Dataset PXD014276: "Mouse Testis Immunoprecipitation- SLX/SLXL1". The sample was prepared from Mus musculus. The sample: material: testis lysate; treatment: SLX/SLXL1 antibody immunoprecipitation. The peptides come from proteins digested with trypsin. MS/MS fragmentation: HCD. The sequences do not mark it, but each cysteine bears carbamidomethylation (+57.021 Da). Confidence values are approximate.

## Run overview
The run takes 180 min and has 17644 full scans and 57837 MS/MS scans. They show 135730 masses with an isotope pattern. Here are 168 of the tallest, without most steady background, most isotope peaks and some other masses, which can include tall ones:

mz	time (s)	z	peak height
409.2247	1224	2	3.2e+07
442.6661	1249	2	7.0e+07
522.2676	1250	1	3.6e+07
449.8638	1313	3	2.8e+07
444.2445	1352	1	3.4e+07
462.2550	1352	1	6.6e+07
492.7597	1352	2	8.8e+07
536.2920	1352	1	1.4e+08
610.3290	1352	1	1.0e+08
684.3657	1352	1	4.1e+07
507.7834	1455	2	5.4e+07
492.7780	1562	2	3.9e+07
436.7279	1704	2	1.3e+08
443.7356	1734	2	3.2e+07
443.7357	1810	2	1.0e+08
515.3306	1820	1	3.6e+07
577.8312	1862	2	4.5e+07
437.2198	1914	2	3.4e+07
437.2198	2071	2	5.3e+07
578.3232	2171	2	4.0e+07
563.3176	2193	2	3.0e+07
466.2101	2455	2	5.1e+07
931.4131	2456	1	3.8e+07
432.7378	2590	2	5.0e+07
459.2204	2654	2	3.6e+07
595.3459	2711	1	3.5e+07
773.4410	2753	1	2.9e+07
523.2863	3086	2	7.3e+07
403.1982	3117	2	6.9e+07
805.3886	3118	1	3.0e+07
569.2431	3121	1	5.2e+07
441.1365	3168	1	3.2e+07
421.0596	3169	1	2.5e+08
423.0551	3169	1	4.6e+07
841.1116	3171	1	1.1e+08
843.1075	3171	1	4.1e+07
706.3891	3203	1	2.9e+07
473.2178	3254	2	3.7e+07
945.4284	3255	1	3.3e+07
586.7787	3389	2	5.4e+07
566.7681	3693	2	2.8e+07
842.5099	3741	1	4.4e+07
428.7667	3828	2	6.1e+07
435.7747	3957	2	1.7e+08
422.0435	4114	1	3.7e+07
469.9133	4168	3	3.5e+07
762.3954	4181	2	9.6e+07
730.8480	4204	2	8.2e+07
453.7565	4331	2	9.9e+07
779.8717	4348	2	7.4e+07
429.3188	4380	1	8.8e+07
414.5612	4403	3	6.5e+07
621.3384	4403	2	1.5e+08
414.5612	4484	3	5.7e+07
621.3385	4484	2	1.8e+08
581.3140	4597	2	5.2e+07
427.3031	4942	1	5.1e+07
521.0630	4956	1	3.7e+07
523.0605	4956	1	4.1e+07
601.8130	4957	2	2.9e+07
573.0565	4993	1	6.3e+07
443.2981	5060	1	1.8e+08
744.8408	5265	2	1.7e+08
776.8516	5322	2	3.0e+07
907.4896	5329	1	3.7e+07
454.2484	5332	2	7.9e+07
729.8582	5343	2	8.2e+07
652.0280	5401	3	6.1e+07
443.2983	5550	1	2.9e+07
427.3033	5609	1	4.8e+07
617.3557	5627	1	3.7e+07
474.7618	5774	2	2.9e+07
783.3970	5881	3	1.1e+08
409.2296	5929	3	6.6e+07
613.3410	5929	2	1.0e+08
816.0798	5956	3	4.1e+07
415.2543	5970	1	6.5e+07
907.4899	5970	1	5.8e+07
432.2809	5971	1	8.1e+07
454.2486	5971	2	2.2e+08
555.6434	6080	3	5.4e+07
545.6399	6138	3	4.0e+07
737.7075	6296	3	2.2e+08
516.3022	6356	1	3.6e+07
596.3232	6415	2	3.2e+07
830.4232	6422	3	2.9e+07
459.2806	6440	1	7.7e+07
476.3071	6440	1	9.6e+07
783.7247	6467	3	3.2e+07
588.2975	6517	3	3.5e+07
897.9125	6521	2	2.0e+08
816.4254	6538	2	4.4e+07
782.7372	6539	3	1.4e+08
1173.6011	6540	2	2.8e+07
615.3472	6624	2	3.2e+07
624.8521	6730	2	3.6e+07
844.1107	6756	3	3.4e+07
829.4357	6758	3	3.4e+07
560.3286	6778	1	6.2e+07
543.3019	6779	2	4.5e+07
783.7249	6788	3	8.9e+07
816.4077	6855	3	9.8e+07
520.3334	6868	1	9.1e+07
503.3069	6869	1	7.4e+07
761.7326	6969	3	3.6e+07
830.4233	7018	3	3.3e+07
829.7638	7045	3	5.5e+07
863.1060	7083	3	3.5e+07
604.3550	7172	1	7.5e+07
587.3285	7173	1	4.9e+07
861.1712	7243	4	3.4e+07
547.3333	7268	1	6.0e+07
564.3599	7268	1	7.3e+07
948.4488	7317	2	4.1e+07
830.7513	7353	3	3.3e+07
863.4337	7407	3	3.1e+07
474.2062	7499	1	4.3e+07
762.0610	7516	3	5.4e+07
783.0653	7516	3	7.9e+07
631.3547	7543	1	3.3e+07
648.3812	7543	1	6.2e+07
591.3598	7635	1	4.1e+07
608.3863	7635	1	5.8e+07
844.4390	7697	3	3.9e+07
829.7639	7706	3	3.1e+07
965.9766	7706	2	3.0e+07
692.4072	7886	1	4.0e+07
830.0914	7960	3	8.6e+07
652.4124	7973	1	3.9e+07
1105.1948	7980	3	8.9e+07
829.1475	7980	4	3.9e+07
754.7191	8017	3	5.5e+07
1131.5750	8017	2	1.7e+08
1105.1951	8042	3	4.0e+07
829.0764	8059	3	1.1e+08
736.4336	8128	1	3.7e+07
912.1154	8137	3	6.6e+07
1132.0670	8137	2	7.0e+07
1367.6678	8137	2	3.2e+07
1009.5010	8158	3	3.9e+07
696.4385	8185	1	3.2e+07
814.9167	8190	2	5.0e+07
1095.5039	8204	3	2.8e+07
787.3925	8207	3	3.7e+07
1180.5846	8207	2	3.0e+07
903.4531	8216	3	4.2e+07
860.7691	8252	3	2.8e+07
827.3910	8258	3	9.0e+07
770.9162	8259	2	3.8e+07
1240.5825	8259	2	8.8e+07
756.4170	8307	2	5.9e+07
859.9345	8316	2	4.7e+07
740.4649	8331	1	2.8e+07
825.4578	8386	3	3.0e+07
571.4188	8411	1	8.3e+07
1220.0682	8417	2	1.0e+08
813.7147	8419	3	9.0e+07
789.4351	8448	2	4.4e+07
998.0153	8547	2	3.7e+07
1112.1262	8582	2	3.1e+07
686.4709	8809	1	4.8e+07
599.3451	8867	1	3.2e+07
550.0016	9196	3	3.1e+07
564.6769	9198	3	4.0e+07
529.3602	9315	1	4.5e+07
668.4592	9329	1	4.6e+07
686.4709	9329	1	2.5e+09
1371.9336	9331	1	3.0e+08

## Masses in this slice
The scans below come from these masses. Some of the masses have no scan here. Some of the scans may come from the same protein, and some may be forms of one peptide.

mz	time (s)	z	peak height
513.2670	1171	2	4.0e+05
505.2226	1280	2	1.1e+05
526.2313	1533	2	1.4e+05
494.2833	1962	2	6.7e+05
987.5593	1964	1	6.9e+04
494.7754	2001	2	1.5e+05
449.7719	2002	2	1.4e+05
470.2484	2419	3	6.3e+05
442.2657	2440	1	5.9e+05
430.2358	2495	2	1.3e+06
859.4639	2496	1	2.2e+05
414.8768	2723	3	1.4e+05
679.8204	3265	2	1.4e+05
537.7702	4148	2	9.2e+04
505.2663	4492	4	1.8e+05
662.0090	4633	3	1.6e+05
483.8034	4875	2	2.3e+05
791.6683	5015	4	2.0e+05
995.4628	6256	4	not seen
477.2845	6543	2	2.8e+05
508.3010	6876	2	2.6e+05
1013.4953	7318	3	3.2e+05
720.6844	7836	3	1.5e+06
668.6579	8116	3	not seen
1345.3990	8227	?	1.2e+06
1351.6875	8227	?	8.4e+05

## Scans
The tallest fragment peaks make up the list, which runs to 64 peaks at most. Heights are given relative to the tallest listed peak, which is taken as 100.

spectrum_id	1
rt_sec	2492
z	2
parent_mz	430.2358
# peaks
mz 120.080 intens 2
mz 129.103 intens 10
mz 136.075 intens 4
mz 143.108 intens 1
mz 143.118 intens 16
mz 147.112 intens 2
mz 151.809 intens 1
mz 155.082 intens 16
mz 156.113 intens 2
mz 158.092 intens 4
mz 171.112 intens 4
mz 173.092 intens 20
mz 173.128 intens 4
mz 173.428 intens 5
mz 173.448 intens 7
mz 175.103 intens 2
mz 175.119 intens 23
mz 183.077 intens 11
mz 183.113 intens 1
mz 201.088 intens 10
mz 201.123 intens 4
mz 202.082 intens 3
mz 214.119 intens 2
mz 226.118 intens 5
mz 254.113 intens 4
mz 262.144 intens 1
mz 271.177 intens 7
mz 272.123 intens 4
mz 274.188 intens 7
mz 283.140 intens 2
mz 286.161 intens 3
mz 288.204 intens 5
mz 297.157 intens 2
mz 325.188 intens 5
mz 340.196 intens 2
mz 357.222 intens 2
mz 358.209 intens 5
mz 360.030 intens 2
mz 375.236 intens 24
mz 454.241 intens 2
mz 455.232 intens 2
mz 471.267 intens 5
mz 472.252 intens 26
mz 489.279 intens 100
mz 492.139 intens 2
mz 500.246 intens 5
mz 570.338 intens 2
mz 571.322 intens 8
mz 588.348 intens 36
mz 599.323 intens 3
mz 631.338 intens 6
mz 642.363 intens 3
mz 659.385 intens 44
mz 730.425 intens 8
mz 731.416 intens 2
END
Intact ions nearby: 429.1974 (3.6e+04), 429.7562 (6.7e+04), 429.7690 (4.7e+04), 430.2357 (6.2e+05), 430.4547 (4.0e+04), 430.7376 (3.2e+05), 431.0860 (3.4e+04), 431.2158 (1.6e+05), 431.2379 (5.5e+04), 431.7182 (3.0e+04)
Assignments: 143.12 is AV-CO internal | 158.09 is y1-NH3 | 171.11 is AV internal | 173.09 is a2 | 173.13 is SL-CO internal | 175.12 is y1 | 183.08 is b2-H2O | 183.11 is SL-H2O internal | 201.09 is b2 | 201.12 is SL internal | 202.08 is NS internal | 214.12 is VN internal | 254.11 is b3-H2O | 271.18 is y2-NH3 | 272.12 is b3 | 286.16 is y5-NH3 2+ | 288.20 is y2 | 357.22 is y3-H2O | 358.21 is y3-NH3 | 375.24 is y3 | 471.27 is y4-H2O | 472.25 is y4-NH3 | 489.28 is y4 | 570.34 is y5-H2O | 571.32 is y5-NH3 | 588.35 is y5 | 642.36 is y6-NH3 | 659.39 is y6 | 730.43 is y7
Candidate peptides:
#1 EAAVNSLR (firm)

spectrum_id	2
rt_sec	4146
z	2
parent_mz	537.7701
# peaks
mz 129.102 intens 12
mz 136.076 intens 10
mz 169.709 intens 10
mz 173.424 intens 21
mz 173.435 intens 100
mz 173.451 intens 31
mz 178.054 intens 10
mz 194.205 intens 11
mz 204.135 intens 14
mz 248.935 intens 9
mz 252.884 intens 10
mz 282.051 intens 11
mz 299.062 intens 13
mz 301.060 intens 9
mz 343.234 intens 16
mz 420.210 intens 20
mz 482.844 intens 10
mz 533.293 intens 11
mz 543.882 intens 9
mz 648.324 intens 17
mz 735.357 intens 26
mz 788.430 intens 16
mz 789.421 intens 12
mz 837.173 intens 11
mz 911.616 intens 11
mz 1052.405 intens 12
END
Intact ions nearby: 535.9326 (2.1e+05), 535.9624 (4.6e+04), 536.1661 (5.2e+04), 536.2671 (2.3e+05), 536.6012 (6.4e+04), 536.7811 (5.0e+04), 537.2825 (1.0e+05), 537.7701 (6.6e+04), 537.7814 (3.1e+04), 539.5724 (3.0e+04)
Assignments: 129.10 is y1-H2O | 204.14 is y2 | 420.21 is y4 | 533.29 is y5 | 648.32 is y6 | 735.36 is y7
Candidate peptides:
#1 EPLSDITDGK (firm)

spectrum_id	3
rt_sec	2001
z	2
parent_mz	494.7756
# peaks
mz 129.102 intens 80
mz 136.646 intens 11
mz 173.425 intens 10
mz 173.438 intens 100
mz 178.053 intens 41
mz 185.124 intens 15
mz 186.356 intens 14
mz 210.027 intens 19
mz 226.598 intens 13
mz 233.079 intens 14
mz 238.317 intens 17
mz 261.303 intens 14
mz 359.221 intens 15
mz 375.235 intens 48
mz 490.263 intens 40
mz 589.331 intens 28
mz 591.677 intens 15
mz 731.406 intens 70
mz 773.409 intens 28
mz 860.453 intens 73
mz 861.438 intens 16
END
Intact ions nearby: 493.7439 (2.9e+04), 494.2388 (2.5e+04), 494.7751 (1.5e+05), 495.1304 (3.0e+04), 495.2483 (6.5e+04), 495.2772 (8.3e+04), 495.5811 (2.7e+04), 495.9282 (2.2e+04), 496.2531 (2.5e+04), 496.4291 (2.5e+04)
Assignments: 375.24 is y3 | 490.26 is y4 | 589.33 is y5 | 731.41 is y7 | 860.45 is y8
Candidate peptides:
#1 KEAAVN(deam)SLR (firm)

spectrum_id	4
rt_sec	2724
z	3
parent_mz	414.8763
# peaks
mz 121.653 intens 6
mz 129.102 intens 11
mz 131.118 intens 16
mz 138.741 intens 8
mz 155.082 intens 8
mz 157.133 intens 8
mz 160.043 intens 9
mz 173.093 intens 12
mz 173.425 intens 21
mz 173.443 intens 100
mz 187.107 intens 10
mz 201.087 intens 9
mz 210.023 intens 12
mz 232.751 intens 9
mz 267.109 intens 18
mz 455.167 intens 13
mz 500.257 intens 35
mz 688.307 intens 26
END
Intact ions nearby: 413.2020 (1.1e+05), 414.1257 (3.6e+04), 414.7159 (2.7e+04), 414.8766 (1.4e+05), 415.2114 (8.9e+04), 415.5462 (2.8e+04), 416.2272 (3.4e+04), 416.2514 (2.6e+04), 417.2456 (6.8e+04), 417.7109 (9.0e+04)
Assignments: none
Candidate peptides: unidentified

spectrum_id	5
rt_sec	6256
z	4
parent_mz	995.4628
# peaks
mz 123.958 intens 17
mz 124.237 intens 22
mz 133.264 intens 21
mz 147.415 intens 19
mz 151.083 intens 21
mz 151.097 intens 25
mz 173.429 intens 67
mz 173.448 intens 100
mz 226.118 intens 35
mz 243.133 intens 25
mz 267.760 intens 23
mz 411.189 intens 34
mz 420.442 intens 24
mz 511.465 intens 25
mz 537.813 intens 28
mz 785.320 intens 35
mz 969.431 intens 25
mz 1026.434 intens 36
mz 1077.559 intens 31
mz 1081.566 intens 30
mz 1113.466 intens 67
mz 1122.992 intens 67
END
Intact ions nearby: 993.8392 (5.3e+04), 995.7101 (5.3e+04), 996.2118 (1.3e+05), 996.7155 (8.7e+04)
Assignments: 243.13 is b2 | 411.19 is b4-H2O | 785.32 is y6 | 1026.43 is y9 | 1113.47 is y10 | 1122.99 is y21 2+
Candidate peptides:
#1 ELADIDVEAQKEPAPQPTSTDVAESMISGPSPHCEDK (tentative)

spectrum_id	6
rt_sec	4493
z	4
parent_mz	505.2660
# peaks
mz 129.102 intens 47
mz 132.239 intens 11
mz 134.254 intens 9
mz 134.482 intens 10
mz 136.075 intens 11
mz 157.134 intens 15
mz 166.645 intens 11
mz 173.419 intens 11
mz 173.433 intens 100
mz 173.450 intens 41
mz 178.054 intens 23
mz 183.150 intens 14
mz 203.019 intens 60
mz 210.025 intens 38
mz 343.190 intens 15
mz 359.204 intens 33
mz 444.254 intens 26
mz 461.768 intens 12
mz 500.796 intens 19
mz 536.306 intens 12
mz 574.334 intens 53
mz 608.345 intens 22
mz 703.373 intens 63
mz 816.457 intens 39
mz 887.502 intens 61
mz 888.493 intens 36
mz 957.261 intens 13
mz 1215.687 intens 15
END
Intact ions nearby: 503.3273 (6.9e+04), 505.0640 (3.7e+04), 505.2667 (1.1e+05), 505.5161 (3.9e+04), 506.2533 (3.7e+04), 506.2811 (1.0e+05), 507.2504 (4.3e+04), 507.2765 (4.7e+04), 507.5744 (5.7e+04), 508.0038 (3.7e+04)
Assignments: 343.19 is y6-H2O 2+ | 359.20 is y3 | 444.25 is y8 2+ | 500.80 is y9 2+ | 536.31 is y10 2+ | 574.33 is y5 | 608.35 is y12 2+ | 703.37 is y6 | 816.46 is y7 | 887.50 is y8 | 1215.69 is y12
Candidate peptides:
#1 MDSKPLMGSAIALESKPSR (good)

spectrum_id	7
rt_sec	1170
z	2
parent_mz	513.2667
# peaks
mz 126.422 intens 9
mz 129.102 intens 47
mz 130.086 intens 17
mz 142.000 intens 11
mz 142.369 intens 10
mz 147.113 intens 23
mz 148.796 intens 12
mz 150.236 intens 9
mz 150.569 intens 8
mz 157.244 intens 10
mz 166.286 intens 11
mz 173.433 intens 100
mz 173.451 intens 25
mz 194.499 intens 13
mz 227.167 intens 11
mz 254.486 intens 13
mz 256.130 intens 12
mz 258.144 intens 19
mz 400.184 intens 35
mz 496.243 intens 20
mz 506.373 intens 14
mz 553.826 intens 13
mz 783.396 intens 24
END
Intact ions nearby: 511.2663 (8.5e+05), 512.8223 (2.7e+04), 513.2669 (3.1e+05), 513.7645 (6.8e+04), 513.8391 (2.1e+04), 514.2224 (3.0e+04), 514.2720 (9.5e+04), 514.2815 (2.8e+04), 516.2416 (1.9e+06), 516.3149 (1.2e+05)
Assignments: none
Candidate peptides: no reliable match

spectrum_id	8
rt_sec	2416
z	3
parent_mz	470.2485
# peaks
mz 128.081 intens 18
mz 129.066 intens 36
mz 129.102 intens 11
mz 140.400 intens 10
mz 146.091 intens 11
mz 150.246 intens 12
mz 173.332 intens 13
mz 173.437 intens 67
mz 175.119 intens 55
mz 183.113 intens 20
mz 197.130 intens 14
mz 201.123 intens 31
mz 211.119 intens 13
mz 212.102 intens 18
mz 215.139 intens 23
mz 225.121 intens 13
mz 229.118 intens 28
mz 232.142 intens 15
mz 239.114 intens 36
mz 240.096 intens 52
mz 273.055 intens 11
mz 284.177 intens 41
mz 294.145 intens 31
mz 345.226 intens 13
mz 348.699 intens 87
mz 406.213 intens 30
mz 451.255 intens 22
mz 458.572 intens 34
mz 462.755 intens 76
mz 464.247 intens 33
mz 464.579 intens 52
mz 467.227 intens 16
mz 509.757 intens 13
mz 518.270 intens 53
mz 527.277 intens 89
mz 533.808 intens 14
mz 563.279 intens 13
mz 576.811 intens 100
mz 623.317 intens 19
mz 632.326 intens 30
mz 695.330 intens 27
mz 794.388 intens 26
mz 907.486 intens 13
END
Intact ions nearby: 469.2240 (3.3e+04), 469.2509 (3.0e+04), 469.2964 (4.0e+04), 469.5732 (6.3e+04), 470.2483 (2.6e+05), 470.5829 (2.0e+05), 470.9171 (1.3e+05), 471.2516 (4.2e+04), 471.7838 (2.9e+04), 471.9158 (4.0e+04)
Assignments: 175.12 is y1 | 201.12 is VE-CO internal | 229.12 is VE internal | 239.11 is b2-H2O | 240.10 is b2-NH3 | 284.18 is y4 2+ | 348.70 is y5 2+ | 406.21 is y6 2+ | 451.26 is y3-NH3 | 462.76 is y7 2+ | 464.25 is parent-H2O 3+ | 464.58 is parent-H2O 3+ iso1 | 467.23 is b4-H2O | 518.27 is y8-H2O 2+ | 527.28 is y8 2+ | 576.81 is y9 2+ | 632.33 is y10-NH3 2+ | 794.39 is y6-NH3
Candidate peptides:
#1 QQVELDEVHRR (firm)

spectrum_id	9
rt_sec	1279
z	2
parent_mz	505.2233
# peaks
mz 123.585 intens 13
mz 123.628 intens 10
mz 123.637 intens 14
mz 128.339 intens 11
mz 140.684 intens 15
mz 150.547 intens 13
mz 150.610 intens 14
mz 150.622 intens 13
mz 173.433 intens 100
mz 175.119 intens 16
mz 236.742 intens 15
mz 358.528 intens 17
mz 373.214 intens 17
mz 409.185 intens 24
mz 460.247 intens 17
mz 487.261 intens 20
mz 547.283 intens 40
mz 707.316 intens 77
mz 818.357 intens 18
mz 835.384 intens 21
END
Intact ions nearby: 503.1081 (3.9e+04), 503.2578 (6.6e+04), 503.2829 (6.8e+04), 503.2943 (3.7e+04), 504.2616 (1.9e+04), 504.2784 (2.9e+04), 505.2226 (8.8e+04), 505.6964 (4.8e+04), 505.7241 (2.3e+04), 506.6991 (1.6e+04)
Assignments: 175.12 is y1 | 373.21 is y3 | 409.19 is y7-H2O 2+ | 460.25 is y4 | 547.28 is y5 | 707.32 is y6 | 818.36 is y7-NH3 | 835.38 is y7
Candidate peptides:
#1 SSQCSSTPR (firm)

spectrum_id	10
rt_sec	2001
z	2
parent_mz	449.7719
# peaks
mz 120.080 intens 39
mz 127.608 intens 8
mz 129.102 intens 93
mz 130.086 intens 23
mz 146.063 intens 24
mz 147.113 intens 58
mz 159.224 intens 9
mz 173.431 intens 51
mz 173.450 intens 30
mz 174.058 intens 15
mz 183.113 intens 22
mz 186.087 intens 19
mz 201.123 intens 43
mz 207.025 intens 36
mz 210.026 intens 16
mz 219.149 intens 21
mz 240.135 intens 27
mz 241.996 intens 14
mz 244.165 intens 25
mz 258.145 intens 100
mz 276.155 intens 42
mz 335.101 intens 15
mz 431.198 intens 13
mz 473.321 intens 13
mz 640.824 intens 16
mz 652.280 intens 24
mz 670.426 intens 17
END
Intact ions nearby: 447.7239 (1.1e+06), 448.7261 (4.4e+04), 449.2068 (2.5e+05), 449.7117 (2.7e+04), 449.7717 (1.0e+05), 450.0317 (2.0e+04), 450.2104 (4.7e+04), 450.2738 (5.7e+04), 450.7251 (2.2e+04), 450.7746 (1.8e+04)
Assignments: none
Candidate peptides: not identified

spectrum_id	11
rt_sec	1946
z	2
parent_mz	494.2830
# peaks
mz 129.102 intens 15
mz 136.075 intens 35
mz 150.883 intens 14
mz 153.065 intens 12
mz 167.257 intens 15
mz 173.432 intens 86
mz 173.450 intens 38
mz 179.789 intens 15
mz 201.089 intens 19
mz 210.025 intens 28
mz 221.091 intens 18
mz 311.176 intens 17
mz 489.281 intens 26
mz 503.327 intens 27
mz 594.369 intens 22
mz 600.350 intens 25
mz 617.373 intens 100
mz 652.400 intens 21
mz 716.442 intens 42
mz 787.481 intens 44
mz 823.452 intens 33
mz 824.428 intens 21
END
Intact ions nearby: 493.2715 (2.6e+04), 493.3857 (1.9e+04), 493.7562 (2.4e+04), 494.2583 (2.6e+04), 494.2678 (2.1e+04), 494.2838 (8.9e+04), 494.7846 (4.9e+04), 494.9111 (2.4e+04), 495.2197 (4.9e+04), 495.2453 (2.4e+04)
Compared with scan 1, this peptide measures about 128.09 Da heavier. Shared peaks include scan 1's b2. Shifted by that mass: scan 1's y3 to 503.33 (y4 here), y4 to 617.37 (y5 here), y5 to 716.44 (y6 here), y6 to 787.48 (y7 here).
Assignments: 129.10 is y1-H2O | 201.09 is b2 | 503.33 is y4 | 600.35 is y5-NH3 | 617.37 is y5 | 716.44 is y6 | 787.48 is y7 | 823.45 is b8-H2O | 824.43 is b8-NH3
Candidate peptides:
#1 EAAVNSLRK (firm)

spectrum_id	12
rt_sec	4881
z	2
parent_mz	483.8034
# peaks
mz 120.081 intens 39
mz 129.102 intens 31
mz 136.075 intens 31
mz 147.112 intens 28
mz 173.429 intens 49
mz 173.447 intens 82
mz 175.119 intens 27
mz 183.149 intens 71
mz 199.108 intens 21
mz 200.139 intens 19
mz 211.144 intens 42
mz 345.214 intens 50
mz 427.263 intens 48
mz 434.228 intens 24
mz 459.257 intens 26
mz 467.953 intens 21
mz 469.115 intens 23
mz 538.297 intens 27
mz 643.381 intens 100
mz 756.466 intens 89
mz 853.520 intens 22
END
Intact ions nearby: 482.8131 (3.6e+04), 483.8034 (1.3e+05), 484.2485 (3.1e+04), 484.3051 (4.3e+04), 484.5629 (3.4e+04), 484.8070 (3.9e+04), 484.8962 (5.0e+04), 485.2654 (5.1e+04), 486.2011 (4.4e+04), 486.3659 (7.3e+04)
Assignments: 129.10 is y1-H2O | 147.11 is y1 | 183.15 is a2 | 199.11 is PT internal | 211.14 is b2 | 345.21 is y3 | 427.26 is y8 2+ | 459.26 is y4 | 643.38 is y6 | 756.47 is y7 | 853.52 is y8
Candidate peptides:
#1 LPLALNPTK (firm)

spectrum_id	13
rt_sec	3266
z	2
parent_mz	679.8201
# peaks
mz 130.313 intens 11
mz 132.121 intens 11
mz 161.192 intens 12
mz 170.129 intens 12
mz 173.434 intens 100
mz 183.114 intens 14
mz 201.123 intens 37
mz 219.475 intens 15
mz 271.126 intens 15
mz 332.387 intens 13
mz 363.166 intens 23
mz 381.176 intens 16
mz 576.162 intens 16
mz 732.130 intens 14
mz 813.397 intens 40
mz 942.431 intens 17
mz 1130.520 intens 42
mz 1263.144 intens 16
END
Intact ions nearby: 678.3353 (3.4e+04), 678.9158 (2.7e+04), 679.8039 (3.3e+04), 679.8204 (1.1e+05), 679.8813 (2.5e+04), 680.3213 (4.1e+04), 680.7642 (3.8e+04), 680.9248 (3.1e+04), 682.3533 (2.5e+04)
Assignments: 201.12 is a2 | 813.40 is y7 | 942.43 is y8 | 1130.52 is y10
Candidate peptides:
#1 EVSTESSSYIEK (good)

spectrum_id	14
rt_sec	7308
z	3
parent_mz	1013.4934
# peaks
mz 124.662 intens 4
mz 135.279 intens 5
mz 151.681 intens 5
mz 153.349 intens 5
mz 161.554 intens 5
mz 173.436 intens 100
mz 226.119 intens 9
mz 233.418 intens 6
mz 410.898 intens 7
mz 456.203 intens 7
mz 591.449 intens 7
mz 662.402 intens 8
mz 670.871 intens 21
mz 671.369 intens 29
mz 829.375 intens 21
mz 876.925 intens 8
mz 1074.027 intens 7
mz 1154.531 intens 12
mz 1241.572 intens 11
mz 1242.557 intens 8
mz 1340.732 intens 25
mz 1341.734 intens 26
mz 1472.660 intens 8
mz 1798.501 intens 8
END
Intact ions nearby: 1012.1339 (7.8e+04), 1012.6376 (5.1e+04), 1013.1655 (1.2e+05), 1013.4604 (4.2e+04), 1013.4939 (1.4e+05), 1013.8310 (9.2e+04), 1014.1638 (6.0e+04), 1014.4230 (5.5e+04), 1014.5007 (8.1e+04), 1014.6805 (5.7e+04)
Assignments: 662.40 is y5 | 670.87 is y11 2+ | 671.37 is y11 2+ iso1 | 829.38 is b7 | 1154.53 is b10 | 1241.57 is b11 | 1340.73 is y11 | 1341.73 is y11 iso1
Candidate peptides:
#1 ERGDEELPLDSPQCAPPQIQDQVFLR with an M+1 precursor (tentative)

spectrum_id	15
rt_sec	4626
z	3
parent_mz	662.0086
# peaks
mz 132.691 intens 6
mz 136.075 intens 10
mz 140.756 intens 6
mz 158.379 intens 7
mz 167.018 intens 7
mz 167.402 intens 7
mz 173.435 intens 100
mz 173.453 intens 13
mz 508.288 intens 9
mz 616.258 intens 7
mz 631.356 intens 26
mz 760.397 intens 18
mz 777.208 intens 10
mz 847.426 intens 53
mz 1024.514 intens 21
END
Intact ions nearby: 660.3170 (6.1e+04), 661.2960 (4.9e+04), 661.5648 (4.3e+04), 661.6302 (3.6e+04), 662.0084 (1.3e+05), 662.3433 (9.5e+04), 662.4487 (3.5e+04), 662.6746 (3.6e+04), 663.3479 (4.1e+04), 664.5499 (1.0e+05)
Assignments: 508.29 is b5 | 631.36 is y6 | 760.40 is y7 | 847.43 is y8 | 1024.51 is b10
Candidate peptides:
#1 ALHSVINSSDISEGNATLR (good)

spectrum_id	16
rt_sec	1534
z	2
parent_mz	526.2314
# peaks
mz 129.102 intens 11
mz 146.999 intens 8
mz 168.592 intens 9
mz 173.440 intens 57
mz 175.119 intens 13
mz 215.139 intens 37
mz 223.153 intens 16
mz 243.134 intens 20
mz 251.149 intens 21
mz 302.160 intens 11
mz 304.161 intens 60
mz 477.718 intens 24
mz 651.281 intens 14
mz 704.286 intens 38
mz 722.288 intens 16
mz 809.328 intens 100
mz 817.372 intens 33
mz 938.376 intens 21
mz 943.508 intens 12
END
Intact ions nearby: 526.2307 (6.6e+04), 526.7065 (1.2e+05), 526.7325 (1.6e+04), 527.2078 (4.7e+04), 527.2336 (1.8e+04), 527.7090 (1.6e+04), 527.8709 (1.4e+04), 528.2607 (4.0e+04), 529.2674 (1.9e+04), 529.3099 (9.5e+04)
Assignments: 175.12 is y1 | 215.14 is a2 | 243.13 is b2 | 304.16 is y2 | 704.29 is y6-H2O | 722.29 is y6 | 809.33 is y7 | 938.38 is y8
Candidate peptides:
#1 LESSSEDER (firm)

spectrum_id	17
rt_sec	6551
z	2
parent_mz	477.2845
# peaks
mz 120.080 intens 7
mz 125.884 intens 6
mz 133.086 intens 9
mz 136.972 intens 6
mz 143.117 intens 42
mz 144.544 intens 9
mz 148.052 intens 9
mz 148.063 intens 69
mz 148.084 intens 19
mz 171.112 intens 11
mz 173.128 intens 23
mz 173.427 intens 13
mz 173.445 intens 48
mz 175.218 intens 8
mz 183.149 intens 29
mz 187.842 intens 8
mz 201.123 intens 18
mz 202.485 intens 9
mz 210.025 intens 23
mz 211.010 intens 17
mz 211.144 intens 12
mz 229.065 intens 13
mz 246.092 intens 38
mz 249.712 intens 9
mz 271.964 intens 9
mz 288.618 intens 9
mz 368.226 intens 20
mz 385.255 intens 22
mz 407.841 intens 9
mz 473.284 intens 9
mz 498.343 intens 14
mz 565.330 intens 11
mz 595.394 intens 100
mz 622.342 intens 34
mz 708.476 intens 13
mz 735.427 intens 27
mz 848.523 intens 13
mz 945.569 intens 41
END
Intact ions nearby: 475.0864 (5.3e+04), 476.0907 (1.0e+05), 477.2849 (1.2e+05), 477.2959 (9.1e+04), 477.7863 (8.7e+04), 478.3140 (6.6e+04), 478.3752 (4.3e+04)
Assignments: 229.07 is b2-NH3 | 246.09 is b2 | 368.23 is y3-NH3 | 385.26 is y3 | 498.34 is y4 | 595.39 is y5 | 708.48 is y6
Candidate peptides:
#1 MNLPLPLR (firm)

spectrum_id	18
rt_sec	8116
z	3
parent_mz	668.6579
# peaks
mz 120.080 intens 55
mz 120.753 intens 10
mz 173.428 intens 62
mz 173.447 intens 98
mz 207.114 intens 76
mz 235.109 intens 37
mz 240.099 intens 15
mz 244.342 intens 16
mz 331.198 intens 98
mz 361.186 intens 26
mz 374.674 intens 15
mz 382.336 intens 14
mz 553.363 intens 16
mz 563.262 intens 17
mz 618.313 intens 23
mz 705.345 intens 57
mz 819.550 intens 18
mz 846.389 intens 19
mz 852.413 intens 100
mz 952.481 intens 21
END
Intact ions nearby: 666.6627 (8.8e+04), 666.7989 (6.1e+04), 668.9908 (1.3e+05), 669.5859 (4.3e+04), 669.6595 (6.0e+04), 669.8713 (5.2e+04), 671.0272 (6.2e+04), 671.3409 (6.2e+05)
Assignments: 120.08 is F immonium | 207.11 is a2 | 235.11 is b2 | 331.20 is y3 | 361.19 is FVN internal | 618.31 is y6 | 705.35 is y7 | 852.41 is y8
Candidate peptides:
#1 SFVNFMAQQVFSESAPSK (good)

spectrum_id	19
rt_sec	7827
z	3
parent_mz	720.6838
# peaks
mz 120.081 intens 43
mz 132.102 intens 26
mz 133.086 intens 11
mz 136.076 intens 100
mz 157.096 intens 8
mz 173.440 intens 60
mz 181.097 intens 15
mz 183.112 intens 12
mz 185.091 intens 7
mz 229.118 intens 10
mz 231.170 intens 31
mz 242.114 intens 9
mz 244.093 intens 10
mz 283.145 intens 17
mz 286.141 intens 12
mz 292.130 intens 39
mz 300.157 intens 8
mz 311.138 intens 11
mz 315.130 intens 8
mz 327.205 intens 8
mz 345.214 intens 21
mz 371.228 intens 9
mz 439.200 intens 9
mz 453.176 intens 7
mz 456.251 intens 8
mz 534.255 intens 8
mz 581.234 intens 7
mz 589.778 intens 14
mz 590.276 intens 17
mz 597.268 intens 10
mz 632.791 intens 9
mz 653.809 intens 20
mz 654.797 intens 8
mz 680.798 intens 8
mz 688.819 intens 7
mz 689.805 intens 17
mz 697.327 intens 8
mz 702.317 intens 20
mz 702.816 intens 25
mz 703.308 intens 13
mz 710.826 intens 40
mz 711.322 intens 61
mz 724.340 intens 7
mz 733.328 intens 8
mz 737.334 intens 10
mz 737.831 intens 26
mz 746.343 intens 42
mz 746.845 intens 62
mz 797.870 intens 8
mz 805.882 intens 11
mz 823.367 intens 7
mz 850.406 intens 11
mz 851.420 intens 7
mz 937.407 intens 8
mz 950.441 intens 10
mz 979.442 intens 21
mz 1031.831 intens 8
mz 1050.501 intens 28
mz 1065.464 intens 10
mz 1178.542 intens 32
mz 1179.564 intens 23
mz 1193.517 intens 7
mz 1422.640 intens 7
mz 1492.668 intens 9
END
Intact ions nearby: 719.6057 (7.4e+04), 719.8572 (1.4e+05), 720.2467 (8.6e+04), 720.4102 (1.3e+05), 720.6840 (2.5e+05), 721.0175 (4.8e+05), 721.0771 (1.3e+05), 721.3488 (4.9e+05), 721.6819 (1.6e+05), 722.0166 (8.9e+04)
Assignments: none
Candidate peptides: no peptide assigned

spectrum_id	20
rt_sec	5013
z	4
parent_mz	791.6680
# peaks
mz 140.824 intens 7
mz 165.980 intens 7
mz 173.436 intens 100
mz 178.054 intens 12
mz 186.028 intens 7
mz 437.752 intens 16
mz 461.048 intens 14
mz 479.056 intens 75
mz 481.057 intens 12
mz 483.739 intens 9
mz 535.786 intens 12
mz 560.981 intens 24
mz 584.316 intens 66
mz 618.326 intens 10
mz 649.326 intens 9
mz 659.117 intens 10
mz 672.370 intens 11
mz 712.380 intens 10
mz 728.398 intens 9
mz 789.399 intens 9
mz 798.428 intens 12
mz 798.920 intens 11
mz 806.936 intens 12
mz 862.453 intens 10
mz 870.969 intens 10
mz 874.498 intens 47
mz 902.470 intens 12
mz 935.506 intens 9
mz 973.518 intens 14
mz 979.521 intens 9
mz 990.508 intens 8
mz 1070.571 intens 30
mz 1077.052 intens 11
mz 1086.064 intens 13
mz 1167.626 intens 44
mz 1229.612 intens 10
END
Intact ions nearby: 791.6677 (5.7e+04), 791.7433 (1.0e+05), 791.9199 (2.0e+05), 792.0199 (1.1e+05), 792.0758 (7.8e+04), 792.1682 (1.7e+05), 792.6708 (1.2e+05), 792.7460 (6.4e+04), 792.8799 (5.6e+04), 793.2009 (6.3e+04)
Assignments: 535.79 is y11 2+ | 584.32 is y12 2+ | 672.37 is y7 | 712.38 is y14 2+ | 798.43 is b15-NH3 2+ | 806.94 is b15 2+ | 862.45 is y17 2+ | 870.97 is b16 2+ | 902.47 is y9 | 973.52 is y10 | 990.51 is b18-NH3 2+ | 1070.57 is y11 | 1167.63 is y12
Candidate peptides:
#1 QWSAPAKPVHPIQTAQQQPPAMVNISGGPK (good)

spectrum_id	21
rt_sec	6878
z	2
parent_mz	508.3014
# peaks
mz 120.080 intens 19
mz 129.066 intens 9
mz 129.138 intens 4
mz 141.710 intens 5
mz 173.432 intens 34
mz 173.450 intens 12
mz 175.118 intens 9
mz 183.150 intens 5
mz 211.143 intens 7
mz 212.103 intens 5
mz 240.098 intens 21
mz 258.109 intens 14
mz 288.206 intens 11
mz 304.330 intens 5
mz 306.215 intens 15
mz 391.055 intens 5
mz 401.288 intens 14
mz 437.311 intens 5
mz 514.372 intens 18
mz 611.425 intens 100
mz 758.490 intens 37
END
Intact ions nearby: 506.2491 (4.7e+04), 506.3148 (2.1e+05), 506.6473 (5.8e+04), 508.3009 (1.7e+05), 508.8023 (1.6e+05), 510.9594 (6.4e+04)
Assignments: 120.08 is F immonium | 175.12 is y1 | 183.15 is PL-CO internal | 211.14 is PL internal | 240.10 is b2-H2O | 258.11 is b2 | 288.21 is y2 | 306.22 is y5 2+ | 401.29 is y3 | 437.31 is PLLL internal | 514.37 is y4 | 611.43 is y5 | 758.49 is y6
Candidate peptides:
#1 EQFPLLLR (firm)

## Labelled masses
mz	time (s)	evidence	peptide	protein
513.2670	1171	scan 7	unknown	-
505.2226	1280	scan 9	SSQCSSTPR	Kiaa1210
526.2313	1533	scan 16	LESSSEDER	Kiaa1210
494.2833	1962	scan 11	EAAVNSLRK	Cep131
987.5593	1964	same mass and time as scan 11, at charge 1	EAAVNSLRK	Cep131
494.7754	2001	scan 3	KEAAVN(deam)SLR	Cep131
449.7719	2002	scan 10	unknown	-
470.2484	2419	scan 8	QQVELDEVHRR	Cep131
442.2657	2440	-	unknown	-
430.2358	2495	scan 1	EAAVNSLR	Cep131
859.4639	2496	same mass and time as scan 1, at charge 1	EAAVNSLR	Cep131
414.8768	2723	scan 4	unknown	-
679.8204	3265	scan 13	EVSTESSSYIEK	Kiaa1210
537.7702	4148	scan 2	EPLSDITDGK	Ccdc15
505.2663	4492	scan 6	MDSKPLMGSAIALESKPSR	Kiaa1210
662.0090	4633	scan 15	ALHSVINSSDISEGNATLR	Ccdc15
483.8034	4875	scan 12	LPLALNPTK	Ccdc15
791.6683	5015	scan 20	QWSAPAKPVHPIQTAQQQPPAMVNISGGPK	Kiaa1210
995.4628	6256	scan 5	ELADIDVEAQKEPAPQPTSTDVAESMISGPSPHCEDK (uncertain)	Kiaa1210, if the peptide is right
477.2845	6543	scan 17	MNLPLPLR	Kiaa1210
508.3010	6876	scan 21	EQFPLLLR	Ccdc15
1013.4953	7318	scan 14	ERGDEELPLDSPQCAPPQIQDQVFLR with an M+1 precursor (uncertain)	Ccdc15, if the peptide is right
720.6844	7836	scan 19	unknown	-
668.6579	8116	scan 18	SFVNFMAQQVFSESAPSK	Kiaa1210
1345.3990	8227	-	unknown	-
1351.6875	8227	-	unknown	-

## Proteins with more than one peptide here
- Scans 1, 3, 8 and 11: 4 peptides of Centrosomal protein of 131 kDa (Cep131, Q62036). These scans cover residues 1006-1016 and 1024-1033 of its 1060 residues.
- Scans 2, 12, 15 and 21: 4 peptides of Coiled-coil domain-containing protein 15 (Ccdc15, Q8C9M2). These scans cover residues 17-25, 447-454, 499-508 and 773-791 of its 810 residues. Scan 14 may belong here too.
- Scans 6, 9, 13, 16, 17, 18 and 20: 7 peptides of Acrosomal protein KIAA1210 (Kiaa1210, E9Q0C6). These scans cover residues 150-158, 496-503, 612-620, 672-683, 709-738, 996-1014 and 1237-1254 of its 1637 residues. Scan 5 may belong here too.